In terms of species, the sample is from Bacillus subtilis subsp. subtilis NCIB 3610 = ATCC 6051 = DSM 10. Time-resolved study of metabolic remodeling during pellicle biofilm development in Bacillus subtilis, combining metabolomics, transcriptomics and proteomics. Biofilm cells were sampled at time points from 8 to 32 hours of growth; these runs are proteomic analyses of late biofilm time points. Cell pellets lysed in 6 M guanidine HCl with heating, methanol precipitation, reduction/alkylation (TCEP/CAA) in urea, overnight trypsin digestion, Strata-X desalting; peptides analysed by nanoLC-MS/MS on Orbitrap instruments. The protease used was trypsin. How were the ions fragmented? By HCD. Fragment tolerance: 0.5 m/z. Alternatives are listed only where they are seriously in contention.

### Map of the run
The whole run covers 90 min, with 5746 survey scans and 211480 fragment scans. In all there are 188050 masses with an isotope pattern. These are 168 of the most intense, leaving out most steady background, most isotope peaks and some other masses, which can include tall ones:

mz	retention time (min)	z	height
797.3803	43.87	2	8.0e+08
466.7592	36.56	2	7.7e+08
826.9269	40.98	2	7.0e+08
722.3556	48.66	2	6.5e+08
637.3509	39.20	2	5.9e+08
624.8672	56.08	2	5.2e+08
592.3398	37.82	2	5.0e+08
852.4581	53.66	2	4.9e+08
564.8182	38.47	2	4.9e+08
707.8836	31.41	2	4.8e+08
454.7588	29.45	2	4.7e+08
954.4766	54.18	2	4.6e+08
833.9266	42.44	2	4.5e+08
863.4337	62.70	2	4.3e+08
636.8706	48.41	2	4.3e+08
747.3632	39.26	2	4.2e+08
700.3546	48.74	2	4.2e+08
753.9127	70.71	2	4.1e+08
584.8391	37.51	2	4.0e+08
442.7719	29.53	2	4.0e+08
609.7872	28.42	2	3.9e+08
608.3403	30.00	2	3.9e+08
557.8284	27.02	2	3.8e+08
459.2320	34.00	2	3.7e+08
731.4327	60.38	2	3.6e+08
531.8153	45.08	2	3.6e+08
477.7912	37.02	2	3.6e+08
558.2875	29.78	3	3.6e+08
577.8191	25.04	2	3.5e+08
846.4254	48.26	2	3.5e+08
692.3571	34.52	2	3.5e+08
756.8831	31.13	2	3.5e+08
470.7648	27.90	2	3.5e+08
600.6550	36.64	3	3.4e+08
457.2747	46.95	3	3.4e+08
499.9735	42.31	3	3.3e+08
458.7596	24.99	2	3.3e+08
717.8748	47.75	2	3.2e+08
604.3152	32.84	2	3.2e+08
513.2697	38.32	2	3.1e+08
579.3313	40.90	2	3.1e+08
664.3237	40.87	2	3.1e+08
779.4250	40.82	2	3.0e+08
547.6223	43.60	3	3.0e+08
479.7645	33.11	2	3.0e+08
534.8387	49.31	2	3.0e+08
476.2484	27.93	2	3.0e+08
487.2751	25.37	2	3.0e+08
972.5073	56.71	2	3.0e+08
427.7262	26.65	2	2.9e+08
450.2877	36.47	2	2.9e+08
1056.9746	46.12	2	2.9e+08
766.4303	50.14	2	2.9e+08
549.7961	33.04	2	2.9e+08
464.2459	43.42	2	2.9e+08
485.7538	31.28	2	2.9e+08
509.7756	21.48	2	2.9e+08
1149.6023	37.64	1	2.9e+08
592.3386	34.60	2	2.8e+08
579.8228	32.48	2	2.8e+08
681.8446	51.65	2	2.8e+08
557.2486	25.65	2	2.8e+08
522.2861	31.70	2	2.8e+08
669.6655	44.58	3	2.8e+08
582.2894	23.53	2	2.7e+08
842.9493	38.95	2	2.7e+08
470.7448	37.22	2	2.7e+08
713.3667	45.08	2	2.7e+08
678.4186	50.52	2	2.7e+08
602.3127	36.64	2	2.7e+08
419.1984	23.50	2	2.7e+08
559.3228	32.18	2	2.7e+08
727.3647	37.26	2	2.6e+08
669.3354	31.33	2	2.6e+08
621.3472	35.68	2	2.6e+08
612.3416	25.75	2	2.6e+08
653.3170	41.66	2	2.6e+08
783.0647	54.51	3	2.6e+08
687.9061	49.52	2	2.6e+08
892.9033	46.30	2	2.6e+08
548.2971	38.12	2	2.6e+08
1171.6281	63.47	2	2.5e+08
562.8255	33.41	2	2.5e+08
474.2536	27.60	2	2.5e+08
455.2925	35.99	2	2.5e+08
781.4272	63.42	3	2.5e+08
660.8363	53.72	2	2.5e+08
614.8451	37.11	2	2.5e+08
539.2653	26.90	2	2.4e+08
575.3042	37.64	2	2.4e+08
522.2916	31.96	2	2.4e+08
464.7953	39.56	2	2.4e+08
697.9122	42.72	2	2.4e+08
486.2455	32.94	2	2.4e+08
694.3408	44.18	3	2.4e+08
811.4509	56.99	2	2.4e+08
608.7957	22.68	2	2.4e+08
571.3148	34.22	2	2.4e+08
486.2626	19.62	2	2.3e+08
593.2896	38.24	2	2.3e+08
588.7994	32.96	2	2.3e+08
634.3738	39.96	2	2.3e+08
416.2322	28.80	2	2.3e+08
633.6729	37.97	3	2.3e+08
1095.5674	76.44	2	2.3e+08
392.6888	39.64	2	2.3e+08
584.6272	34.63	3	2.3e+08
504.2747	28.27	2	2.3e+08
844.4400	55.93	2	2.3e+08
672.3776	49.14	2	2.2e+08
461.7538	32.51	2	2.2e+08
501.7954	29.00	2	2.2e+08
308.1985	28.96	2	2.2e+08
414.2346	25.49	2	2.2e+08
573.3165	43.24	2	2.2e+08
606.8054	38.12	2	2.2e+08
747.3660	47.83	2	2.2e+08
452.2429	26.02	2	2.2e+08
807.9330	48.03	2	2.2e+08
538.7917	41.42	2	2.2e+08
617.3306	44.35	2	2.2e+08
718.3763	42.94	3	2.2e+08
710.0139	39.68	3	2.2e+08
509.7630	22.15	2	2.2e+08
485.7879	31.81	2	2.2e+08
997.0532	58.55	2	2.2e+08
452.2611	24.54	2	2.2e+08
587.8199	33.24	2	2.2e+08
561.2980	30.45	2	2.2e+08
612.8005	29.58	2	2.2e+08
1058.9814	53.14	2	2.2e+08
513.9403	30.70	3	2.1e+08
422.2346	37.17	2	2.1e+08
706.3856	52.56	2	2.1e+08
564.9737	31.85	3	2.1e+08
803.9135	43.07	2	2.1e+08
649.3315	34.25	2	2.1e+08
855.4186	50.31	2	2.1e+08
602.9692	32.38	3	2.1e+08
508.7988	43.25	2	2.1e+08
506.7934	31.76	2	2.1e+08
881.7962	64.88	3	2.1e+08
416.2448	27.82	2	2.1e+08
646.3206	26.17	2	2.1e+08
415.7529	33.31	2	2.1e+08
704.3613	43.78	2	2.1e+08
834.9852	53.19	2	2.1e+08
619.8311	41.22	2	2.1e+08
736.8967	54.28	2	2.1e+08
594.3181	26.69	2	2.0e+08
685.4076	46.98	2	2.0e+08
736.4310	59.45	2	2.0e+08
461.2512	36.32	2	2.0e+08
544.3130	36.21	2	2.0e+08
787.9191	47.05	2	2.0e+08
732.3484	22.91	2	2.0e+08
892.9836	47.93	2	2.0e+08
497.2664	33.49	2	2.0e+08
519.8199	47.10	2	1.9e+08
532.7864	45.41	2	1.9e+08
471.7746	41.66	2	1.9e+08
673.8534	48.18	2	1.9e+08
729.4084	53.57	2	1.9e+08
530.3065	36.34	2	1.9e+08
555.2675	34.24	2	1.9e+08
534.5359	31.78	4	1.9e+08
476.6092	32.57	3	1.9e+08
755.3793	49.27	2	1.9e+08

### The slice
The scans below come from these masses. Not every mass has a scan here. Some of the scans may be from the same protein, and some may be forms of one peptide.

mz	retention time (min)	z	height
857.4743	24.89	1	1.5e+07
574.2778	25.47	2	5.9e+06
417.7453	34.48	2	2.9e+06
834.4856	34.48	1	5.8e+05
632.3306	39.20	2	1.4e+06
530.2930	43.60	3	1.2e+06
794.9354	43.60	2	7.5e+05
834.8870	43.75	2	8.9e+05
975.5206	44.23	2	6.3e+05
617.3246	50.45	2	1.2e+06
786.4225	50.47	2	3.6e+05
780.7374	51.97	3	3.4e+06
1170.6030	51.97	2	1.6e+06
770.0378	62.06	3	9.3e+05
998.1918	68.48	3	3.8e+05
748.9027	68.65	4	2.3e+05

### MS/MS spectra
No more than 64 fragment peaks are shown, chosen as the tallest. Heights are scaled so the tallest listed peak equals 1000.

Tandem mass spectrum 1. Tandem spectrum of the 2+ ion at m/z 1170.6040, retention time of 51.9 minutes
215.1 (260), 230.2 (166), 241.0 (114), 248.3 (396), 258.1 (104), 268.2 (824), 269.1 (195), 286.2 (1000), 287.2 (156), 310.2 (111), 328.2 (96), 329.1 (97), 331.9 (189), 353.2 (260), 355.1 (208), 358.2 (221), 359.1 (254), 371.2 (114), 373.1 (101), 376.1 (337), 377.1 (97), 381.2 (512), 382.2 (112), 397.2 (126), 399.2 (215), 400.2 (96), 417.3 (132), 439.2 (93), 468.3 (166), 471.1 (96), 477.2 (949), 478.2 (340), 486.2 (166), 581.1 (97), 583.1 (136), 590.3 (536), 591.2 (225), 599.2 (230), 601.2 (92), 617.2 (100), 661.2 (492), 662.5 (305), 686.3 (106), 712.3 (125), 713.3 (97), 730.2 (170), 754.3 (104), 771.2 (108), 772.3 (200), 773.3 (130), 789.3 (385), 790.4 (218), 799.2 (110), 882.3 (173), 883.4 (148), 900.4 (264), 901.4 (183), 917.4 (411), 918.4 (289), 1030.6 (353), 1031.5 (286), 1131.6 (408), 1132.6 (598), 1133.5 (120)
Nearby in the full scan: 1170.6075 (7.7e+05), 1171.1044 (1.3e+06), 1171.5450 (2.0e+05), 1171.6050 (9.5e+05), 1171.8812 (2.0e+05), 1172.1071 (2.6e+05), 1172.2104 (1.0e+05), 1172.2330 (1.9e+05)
Proposed peptide: ALTISDESTYQTLQQALTQTK
Match confidence: very high
Labelled peaks:
y2: 248.3
a3: 258.1
b3-H2O: 268.2
b3: 286.2
y3-NH3: 359.1
a4: 371.2
y3: 376.1
y3 M+1: 377.1
b4-H2O: 381.2
b4-H2O M+1: 382.2
b4: 399.2
b5-H2O: 468.3
y4: 477.2
y4 M+1: 478.2
b5: 486.2
b6-H2O: 583.1
y5: 590.3
y5 M+1: 591.2
b6: 601.2
y6: 661.2
b7-H2O: 712.3
b7: 730.2
y7: 789.3
y7 M+1: 790.4
b9-H2O or y8-NH3: 900.4
y8: 917.4
b9: 918.4
y9: 1030.6
y9 M+1: 1031.5
y10: 1131.6

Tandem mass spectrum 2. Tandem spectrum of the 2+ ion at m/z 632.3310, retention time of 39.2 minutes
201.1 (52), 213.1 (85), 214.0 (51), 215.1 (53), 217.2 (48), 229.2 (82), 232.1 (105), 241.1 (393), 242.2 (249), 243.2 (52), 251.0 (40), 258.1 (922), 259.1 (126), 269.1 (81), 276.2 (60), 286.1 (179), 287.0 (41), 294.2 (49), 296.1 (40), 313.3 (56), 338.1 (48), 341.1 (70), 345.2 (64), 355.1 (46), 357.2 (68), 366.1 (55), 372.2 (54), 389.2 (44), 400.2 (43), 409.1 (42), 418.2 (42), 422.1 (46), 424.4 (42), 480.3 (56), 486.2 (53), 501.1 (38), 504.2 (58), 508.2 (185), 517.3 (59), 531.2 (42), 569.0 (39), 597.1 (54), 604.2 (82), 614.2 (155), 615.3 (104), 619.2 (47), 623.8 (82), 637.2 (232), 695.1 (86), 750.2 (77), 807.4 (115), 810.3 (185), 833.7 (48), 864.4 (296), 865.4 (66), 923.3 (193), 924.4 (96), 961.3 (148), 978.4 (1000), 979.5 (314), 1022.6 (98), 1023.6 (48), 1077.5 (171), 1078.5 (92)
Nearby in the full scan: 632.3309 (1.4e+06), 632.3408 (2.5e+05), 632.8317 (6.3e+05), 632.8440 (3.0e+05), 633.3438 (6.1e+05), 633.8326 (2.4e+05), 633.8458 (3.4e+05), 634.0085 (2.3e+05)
Proposed peptide: WVNGGIEYIGR
Match confidence: very high
Labelled peaks:
y2-NH3: 215.1
y2: 232.1
a2: 258.1
b2-NH3: 269.1
b2: 286.1
y3: 345.2
a3: 372.2
b3: 400.2
a5: 486.2
y4: 508.2
y5-H2O: 619.2
y5: 637.2
y7: 807.4
y8: 864.4
y8 M+1: 865.4
y9-NH3: 961.3
y9: 978.4
y9 M+1: 979.5
y10: 1077.5
y10 M+1: 1078.5

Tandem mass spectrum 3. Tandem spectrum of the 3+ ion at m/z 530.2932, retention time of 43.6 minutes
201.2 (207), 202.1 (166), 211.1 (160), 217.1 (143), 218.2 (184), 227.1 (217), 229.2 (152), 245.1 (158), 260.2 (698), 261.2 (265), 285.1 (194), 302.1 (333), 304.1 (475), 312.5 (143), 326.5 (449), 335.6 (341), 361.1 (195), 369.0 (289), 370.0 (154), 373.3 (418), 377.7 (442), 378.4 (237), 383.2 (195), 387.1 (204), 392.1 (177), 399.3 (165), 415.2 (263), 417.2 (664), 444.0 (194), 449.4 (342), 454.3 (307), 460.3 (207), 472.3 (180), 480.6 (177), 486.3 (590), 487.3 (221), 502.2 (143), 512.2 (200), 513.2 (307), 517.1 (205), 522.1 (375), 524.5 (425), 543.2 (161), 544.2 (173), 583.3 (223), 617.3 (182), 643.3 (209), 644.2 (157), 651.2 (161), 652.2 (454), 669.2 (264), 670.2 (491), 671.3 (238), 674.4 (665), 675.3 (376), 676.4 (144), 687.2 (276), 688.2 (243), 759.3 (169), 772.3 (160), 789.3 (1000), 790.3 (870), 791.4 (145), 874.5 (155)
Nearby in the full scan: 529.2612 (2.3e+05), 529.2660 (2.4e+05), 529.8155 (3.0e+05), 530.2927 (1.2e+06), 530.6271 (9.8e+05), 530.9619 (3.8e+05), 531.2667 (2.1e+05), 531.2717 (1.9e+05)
Proposed peptide: QVKDESLDGMLIIK
Match confidence: very high
Labelled peaks:
y2: 260.2
y3: 373.3
y4: 486.3
y4 M+1: 487.3
parent-H2O^3: 524.5
b10-H2O^2: 543.2
y5 or y11^2: 617.3
b6-NH3: 670.2
b6-NH3 M+1: 671.3
y6: 674.4
y6 M+1: 675.3
b6: 687.2
y7: 789.3

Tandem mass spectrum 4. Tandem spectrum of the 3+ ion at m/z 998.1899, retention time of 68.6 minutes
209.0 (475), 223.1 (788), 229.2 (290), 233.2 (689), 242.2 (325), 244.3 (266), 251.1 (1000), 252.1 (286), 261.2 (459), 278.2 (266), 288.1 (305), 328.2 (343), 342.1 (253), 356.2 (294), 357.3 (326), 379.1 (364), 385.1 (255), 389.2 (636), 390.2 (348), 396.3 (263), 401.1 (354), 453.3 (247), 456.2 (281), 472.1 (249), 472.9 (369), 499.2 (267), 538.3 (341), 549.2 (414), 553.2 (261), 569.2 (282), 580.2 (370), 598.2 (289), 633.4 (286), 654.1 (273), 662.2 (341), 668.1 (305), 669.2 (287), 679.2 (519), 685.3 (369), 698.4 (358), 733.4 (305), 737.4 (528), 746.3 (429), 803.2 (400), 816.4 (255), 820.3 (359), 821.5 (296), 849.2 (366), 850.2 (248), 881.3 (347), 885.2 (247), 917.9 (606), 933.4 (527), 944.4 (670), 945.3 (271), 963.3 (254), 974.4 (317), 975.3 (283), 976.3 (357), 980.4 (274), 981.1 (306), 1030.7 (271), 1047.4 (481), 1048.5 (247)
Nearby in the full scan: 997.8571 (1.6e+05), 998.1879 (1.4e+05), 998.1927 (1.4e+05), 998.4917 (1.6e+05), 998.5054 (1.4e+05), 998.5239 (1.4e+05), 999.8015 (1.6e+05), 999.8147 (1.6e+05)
Proposed peptide: HLLTDVHQPYGTEINDILLSALGLTMK
Match confidence: high
Labelled peaks:
b4^2: 233.2
b2: 251.1
y2: 278.2
y3: 379.1
b8^2: 472.9
y5: 549.2
b5: 580.2
y6: 662.2
b6: 679.2
y7: 733.4
b13^2: 746.3
b14^2: 803.2
b7: 816.4
y8: 820.3
b16^2: 917.9
y9: 933.4
b8: 944.4
b8 M+1: 945.3
b17^2: 974.4
y18^2: 976.3
b18^2: 1030.7

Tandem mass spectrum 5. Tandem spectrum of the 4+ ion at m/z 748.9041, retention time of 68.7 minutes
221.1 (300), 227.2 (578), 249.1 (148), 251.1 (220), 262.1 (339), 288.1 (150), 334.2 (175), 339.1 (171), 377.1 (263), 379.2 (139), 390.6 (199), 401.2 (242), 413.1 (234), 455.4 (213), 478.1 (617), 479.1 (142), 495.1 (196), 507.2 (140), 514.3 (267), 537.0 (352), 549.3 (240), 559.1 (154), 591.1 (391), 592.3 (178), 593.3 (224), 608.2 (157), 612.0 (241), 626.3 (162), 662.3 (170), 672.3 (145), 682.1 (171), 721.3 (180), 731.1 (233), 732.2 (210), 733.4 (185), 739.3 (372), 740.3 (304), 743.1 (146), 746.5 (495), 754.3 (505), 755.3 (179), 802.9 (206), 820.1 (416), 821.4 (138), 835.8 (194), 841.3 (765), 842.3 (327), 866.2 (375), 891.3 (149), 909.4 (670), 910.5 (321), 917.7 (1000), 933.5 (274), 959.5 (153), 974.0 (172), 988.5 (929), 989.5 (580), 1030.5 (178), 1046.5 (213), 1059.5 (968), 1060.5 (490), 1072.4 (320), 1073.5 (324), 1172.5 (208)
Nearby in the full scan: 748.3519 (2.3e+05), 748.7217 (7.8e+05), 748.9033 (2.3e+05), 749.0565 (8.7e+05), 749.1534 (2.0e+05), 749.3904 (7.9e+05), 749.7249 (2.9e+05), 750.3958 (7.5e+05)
The same neutral mass as scan 4, at another charge and at about the same time. The peaks in common include that scan's b14^2, b16^2, b17^2, b18^2, y3, y5, y6 and y9.
Proposed peptide: HLLTDVHQPYGTEINDILLSALGLTMK
Match confidence: very high
Labelled peaks:
b2: 251.1
y3: 379.2
y5: 549.3
y6: 662.3
b12^2: 682.1
b13^2: 746.5
b20^3: 754.3
b14^2: 802.9
b16^2: 917.7
y9: 933.5
b17^2: 974.0
b18^2: 1030.5
y10: 1046.5

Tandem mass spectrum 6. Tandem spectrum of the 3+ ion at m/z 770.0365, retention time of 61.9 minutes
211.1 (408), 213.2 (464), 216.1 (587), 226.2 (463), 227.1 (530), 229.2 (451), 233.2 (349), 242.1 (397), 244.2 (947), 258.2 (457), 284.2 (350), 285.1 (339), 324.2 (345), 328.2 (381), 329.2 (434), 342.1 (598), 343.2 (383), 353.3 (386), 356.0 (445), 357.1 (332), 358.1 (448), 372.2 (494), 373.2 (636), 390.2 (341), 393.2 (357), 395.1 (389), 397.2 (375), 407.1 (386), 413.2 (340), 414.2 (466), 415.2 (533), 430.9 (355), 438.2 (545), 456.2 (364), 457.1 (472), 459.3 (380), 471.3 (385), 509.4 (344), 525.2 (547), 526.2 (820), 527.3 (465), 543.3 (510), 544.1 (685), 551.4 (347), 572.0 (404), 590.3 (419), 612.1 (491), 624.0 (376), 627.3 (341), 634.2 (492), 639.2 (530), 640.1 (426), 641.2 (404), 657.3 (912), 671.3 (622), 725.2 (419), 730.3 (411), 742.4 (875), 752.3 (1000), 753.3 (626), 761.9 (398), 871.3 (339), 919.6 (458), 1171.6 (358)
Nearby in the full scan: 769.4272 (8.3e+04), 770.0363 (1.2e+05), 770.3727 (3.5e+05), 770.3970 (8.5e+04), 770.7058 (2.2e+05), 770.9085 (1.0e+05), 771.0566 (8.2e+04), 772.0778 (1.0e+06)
Proposed peptide: unknown

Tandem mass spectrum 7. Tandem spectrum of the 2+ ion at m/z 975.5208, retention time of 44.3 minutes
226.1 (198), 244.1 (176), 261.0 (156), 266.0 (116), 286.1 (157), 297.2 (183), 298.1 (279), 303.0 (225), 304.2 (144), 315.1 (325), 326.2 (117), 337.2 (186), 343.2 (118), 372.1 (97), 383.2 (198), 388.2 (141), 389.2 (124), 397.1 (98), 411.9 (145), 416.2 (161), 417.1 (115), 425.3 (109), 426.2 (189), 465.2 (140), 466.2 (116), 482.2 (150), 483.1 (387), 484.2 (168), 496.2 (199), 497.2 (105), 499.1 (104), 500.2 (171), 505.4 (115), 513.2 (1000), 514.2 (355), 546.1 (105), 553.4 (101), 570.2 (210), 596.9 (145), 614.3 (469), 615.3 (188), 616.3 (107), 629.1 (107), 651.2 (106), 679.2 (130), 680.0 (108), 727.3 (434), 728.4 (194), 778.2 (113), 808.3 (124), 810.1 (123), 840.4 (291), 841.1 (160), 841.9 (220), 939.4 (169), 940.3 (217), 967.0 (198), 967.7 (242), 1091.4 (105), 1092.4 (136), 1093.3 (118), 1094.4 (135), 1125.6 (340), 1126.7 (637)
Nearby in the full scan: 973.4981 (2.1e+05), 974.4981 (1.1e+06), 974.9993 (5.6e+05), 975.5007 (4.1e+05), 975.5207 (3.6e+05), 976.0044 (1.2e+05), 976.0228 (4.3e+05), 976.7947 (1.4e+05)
Proposed peptide: QADQGPVEGEVILTPIQR
Match confidence: very high
Labelled peaks:
y2: 303.0
b3: 315.1
y3: 416.2
b5-NH3: 483.1
b5-NH3 M+1: 484.2
y4-NH3: 496.2
b5: 500.2
y4: 513.2
y4 M+1: 514.2
y5: 614.3
y5 M+1: 615.3
b7-NH3: 679.2
y6: 727.3
y6 M+1: 728.4
b8-NH3: 808.3
y7: 840.4
y8: 939.4
b11-H2O: 1092.4
b11-H2O M+1: 1093.3
y10: 1125.6

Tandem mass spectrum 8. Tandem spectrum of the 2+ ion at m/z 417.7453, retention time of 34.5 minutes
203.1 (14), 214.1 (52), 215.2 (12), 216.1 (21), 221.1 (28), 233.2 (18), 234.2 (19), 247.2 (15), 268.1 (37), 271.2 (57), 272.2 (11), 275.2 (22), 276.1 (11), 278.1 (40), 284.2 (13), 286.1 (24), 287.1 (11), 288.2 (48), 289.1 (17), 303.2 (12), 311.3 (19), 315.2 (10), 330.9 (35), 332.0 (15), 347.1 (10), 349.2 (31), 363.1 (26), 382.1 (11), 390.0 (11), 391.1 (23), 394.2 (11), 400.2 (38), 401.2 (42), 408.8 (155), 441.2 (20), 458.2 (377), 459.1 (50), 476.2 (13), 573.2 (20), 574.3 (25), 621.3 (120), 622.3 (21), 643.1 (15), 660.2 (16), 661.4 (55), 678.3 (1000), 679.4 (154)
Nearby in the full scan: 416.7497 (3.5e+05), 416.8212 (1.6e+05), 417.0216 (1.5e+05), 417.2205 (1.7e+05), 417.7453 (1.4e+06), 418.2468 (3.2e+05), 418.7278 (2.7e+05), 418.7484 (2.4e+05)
Proposed peptide: GVGYGILR
Match confidence: high
Labelled peaks:
b3: 214.1
y2-NH3: 271.2
y2: 288.2
a4: 349.2
y3: 401.2
parent-H2O^2: 408.8
y4: 458.2
y4 M+1: 459.1
y5: 621.3
y5 M+1: 622.3
y6-NH3: 661.4
y6: 678.3
y6 M+1: 679.4

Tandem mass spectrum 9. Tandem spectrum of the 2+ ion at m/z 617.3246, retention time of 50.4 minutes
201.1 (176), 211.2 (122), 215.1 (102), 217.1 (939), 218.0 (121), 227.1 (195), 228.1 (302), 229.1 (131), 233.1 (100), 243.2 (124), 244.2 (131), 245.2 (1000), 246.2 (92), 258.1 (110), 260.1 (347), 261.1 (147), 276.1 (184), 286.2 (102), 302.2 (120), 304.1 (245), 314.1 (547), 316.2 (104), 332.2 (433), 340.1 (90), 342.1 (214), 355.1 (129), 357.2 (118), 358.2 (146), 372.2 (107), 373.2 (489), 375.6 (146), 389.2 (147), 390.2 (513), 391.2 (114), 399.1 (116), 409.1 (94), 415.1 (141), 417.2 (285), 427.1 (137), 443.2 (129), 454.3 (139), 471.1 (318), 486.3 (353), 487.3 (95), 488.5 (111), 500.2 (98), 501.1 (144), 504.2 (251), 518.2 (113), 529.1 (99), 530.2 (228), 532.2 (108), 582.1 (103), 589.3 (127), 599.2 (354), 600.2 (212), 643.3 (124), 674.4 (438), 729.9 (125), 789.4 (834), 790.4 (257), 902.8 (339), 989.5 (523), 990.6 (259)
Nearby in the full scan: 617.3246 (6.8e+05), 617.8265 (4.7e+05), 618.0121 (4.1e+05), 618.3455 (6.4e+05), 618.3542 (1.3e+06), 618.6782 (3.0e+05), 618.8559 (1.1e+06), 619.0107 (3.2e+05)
Relative to scan 3, the neutral mass is about 355.22 Da lighter. Recurring here: scan 3's y2, y3, y4, y6 and y7. Shifted by that mass: scan 3's b6 to 332.2 (b3 here).
Proposed peptide: DESLDGMLIIK
Match confidence: very high
Labelled peaks:
a2: 217.1
b2-H2O: 227.1
b2: 245.2
y2: 260.1
a3: 304.1
b3-H2O: 314.1
b3: 332.2
y3: 373.2
a4: 417.2
b4-H2O: 427.1
y4: 486.3
y4 M+1: 487.3
a5: 532.2
b6-H2O: 599.2
y6: 674.4
y7: 789.4
y7 M+1: 790.4
y9: 989.5
y9 M+1: 990.6

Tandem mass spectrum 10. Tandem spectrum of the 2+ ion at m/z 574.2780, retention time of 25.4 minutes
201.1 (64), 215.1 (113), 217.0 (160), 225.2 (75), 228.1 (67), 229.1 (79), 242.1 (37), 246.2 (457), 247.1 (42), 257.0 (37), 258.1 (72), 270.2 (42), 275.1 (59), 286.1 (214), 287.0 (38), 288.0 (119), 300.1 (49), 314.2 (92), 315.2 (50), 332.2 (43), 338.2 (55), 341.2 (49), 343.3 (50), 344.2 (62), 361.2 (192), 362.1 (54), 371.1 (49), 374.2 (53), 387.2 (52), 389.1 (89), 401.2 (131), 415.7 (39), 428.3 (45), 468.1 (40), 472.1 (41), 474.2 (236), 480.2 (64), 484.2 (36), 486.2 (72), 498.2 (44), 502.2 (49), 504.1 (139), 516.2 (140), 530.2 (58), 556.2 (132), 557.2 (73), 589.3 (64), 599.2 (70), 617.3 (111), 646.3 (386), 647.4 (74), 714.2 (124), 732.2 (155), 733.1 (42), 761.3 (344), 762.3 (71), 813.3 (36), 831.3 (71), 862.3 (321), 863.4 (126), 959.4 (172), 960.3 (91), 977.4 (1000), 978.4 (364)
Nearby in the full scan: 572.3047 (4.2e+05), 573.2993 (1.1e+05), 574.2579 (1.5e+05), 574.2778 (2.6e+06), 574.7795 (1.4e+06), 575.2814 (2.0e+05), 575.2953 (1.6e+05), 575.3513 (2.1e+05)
Proposed peptide: AVDTDGDLDVK
Match confidence: very high
Labelled peaks:
y2-H2O: 228.1
y2-NH3: 229.1
y2: 246.2
a3: 258.1
b3: 286.1
y3-NH3: 344.2
y3: 361.2
y3 M+1: 362.1
b4: 387.2
y4: 474.2
b5-H2O: 484.2
b5: 502.2
y5: 589.3
y6: 646.3
y6 M+1: 647.4
y7: 761.3
y7 M+1: 762.3
y8: 862.3
y8 M+1: 863.4
y9-H2O: 959.4
y9: 977.4
y9 M+1: 978.4

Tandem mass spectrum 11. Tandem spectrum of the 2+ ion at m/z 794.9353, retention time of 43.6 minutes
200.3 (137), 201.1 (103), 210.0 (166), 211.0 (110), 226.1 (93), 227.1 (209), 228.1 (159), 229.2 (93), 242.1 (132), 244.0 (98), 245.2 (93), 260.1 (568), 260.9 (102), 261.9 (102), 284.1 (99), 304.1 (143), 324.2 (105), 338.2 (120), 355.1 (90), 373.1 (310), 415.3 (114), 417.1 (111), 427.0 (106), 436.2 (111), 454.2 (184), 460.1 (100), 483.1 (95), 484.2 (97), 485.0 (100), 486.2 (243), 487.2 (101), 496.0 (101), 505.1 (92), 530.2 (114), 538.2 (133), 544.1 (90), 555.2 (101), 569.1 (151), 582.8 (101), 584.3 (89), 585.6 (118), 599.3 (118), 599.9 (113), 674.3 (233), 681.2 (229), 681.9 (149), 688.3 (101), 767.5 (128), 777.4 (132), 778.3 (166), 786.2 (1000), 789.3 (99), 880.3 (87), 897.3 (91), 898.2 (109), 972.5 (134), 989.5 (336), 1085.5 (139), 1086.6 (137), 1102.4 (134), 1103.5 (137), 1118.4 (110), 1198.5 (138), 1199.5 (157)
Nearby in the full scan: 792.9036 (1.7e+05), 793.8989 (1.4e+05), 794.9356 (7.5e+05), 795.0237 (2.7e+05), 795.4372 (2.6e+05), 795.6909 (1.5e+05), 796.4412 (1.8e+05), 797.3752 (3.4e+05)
The same neutral mass as scan 3, at another charge and at about the same time. Shared peaks include scan 3's y2, y3, y4, y6 and y7.
Proposed peptide: QVKDESLDGMLIIK
Match confidence: very high
Labelled peaks:
b2-H2O: 210.0
y2-H2O: 242.1
y2: 260.1
b3-H2O: 338.2
y3: 373.1
b4-NH3: 454.2
y4: 486.2
y4 M+1: 487.2
y5-H2O: 599.3
y6: 674.3
parent-H2O^2: 786.2
y7: 789.3
b9: 972.5
y9: 989.5
b10-H2O: 1085.5
b10: 1103.5
y10: 1118.4
b11-H2O: 1198.5
b11-NH3: 1199.5

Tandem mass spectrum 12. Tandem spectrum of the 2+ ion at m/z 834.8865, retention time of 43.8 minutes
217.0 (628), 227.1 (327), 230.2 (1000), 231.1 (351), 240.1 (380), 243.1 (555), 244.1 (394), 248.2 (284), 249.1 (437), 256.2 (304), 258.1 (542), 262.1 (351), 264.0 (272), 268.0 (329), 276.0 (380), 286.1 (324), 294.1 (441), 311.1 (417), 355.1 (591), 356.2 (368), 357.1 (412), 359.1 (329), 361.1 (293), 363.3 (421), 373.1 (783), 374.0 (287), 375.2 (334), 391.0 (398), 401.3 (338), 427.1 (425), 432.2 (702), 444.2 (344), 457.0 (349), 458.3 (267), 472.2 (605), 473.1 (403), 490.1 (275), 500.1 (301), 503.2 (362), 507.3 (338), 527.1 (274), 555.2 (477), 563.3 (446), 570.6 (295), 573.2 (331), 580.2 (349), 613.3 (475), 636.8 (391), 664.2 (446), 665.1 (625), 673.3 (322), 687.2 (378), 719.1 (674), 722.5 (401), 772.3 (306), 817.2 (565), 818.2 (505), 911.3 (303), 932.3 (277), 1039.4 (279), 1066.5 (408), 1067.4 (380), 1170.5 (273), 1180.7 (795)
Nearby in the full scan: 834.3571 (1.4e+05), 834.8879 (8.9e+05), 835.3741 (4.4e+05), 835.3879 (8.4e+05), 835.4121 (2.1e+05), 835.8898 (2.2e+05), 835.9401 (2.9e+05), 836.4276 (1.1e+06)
Proposed peptide: DTSSVLC[+57.0215]ELTAEDTK
Match confidence: very high
Labelled peaks:
b2: 217.0
y2: 248.2
a3: 276.0
b3-H2O: 286.1
y3: 363.3
b4-H2O: 373.1
b4-H2O M+1: 374.0
b4: 391.0
b5-H2O: 472.2
b5: 490.1
y5: 563.3
y6: 664.2
y9: 1066.5

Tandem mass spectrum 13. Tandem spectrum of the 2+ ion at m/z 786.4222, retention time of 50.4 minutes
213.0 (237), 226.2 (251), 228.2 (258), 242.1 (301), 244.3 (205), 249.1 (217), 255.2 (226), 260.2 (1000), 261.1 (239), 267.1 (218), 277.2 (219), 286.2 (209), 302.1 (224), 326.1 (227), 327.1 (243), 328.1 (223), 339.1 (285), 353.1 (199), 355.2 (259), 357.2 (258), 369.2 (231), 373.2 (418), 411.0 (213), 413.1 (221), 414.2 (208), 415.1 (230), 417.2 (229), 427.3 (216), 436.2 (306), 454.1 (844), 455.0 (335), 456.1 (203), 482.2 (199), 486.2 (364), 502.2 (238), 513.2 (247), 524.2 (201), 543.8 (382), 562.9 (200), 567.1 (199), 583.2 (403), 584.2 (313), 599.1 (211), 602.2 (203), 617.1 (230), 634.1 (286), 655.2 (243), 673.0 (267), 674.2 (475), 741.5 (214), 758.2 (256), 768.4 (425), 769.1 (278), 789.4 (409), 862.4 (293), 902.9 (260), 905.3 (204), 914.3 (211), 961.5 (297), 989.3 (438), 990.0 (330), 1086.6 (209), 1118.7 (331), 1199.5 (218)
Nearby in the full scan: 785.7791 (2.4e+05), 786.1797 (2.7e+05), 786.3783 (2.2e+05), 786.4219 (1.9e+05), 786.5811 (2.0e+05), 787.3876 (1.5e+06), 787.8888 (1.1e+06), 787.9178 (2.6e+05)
Compared with scan 11, this peptide measures about 17.03 Da lighter. Shared peaks include that scan's y2, y3, y4, y6, y7, y9 and y10. Shifted by that mass: scan 11's b10 to 1086.6.
Proposed peptide: [-17.0265]-QVKDESLDGMLIIK
Match confidence: very high
Labelled peaks:
y2-H2O: 242.1
y2: 260.2
b3: 339.1
y3-H2O: 355.2
y3: 373.2
b4-H2O: 436.2
b4: 454.1
b4 M+1: 455.0
y4: 486.2
b10^2: 543.8
b5: 583.2
y5 or y11^2: 617.1
y6: 674.2
y7: 789.4
y9: 989.3
b10: 1086.6
y10: 1118.7
b11: 1199.5

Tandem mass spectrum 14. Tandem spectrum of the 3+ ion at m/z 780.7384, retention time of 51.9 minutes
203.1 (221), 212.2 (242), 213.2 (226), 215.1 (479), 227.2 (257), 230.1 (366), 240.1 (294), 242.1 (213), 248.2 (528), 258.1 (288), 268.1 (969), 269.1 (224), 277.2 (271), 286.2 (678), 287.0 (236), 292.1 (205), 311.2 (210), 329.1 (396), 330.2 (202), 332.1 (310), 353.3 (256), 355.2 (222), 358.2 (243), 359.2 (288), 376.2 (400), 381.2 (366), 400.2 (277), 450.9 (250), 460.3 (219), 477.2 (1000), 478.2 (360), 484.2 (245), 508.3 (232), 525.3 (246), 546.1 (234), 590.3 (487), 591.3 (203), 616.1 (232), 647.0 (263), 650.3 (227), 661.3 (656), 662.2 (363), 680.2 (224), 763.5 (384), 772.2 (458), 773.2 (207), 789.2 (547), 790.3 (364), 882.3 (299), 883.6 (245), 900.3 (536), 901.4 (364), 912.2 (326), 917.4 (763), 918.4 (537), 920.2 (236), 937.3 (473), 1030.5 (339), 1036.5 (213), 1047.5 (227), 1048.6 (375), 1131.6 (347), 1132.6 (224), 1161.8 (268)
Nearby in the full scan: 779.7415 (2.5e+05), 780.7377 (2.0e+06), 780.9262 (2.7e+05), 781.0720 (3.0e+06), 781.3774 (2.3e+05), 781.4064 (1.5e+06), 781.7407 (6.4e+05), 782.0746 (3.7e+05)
Same neutral mass as scan 1, in a different charge state and at about the same time. The peaks in common include that scan's y2, y3, y4, y5, y6, y8, y9 and y10.
Proposed peptide: ALTISDESTYQTLQQALTQTK
Match confidence: very high
Labelled peaks:
y2: 248.2
a3: 258.1
b3-H2O: 268.1
b3: 286.2
y3-H2O: 358.2
y3-NH3: 359.2
y3: 376.2
b4-H2O: 381.2
y4: 477.2
y4 M+1: 478.2
y5: 590.3
y5 M+1: 591.3
y6: 661.3
y6 M+1: 662.2
y8: 917.4
y9: 1030.5
y10: 1131.6
y10 M+1: 1132.6

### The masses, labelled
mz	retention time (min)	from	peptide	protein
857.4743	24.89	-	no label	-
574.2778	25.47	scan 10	AVDTDGDLDVK	yhaP
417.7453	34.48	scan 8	GVGYGILR	srfAB (or a close relative)
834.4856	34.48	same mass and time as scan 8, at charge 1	GVGYGILR	srfAB (or a close relative)
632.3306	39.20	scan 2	WVNGGIEYIGR	srfAB
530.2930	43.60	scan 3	QVKDESLDGMLIIK	yhaP
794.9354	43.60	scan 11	QVKDESLDGMLIIK	yhaP
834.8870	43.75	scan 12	DTSSVLC[+57.0215]ELTAEDTK	srfAB
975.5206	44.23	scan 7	QADQGPVEGEVILTPIQR	srfAB (or a close relative)
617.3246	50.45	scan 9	DESLDGMLIIK	yhaP
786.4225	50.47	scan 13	[-17.0265]-QVKDESLDGMLIIK	yhaP
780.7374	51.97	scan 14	ALTISDESTYQTLQQALTQTK	yhaP
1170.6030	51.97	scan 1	ALTISDESTYQTLQQALTQTK	yhaP
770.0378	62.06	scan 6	no label	-
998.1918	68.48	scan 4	HLLTDVHQPYGTEINDILLSALGLTMK	srfAB
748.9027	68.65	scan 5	HLLTDVHQPYGTEINDILLSALGLTMK	srfAB

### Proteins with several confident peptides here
- Scans 1, 3, 9, 10, 11, 13 and 14: 4 peptides of Uncharacterized protein YhaP (yhaP, O07523). These scans cover residues 73-83, 95-108 and 121-141 of its 419 residues.
- Scans 2, 4, 5, 7, 8 and 12: 5 peptides of Surfactin synthase subunit 2 (srfAB, Q04747). These scans cover residues 2916-2926, 3111-3128, 3336-3377 and 3443-3450 of its 3583 residues. 2 of the peptides could also come from a close relative.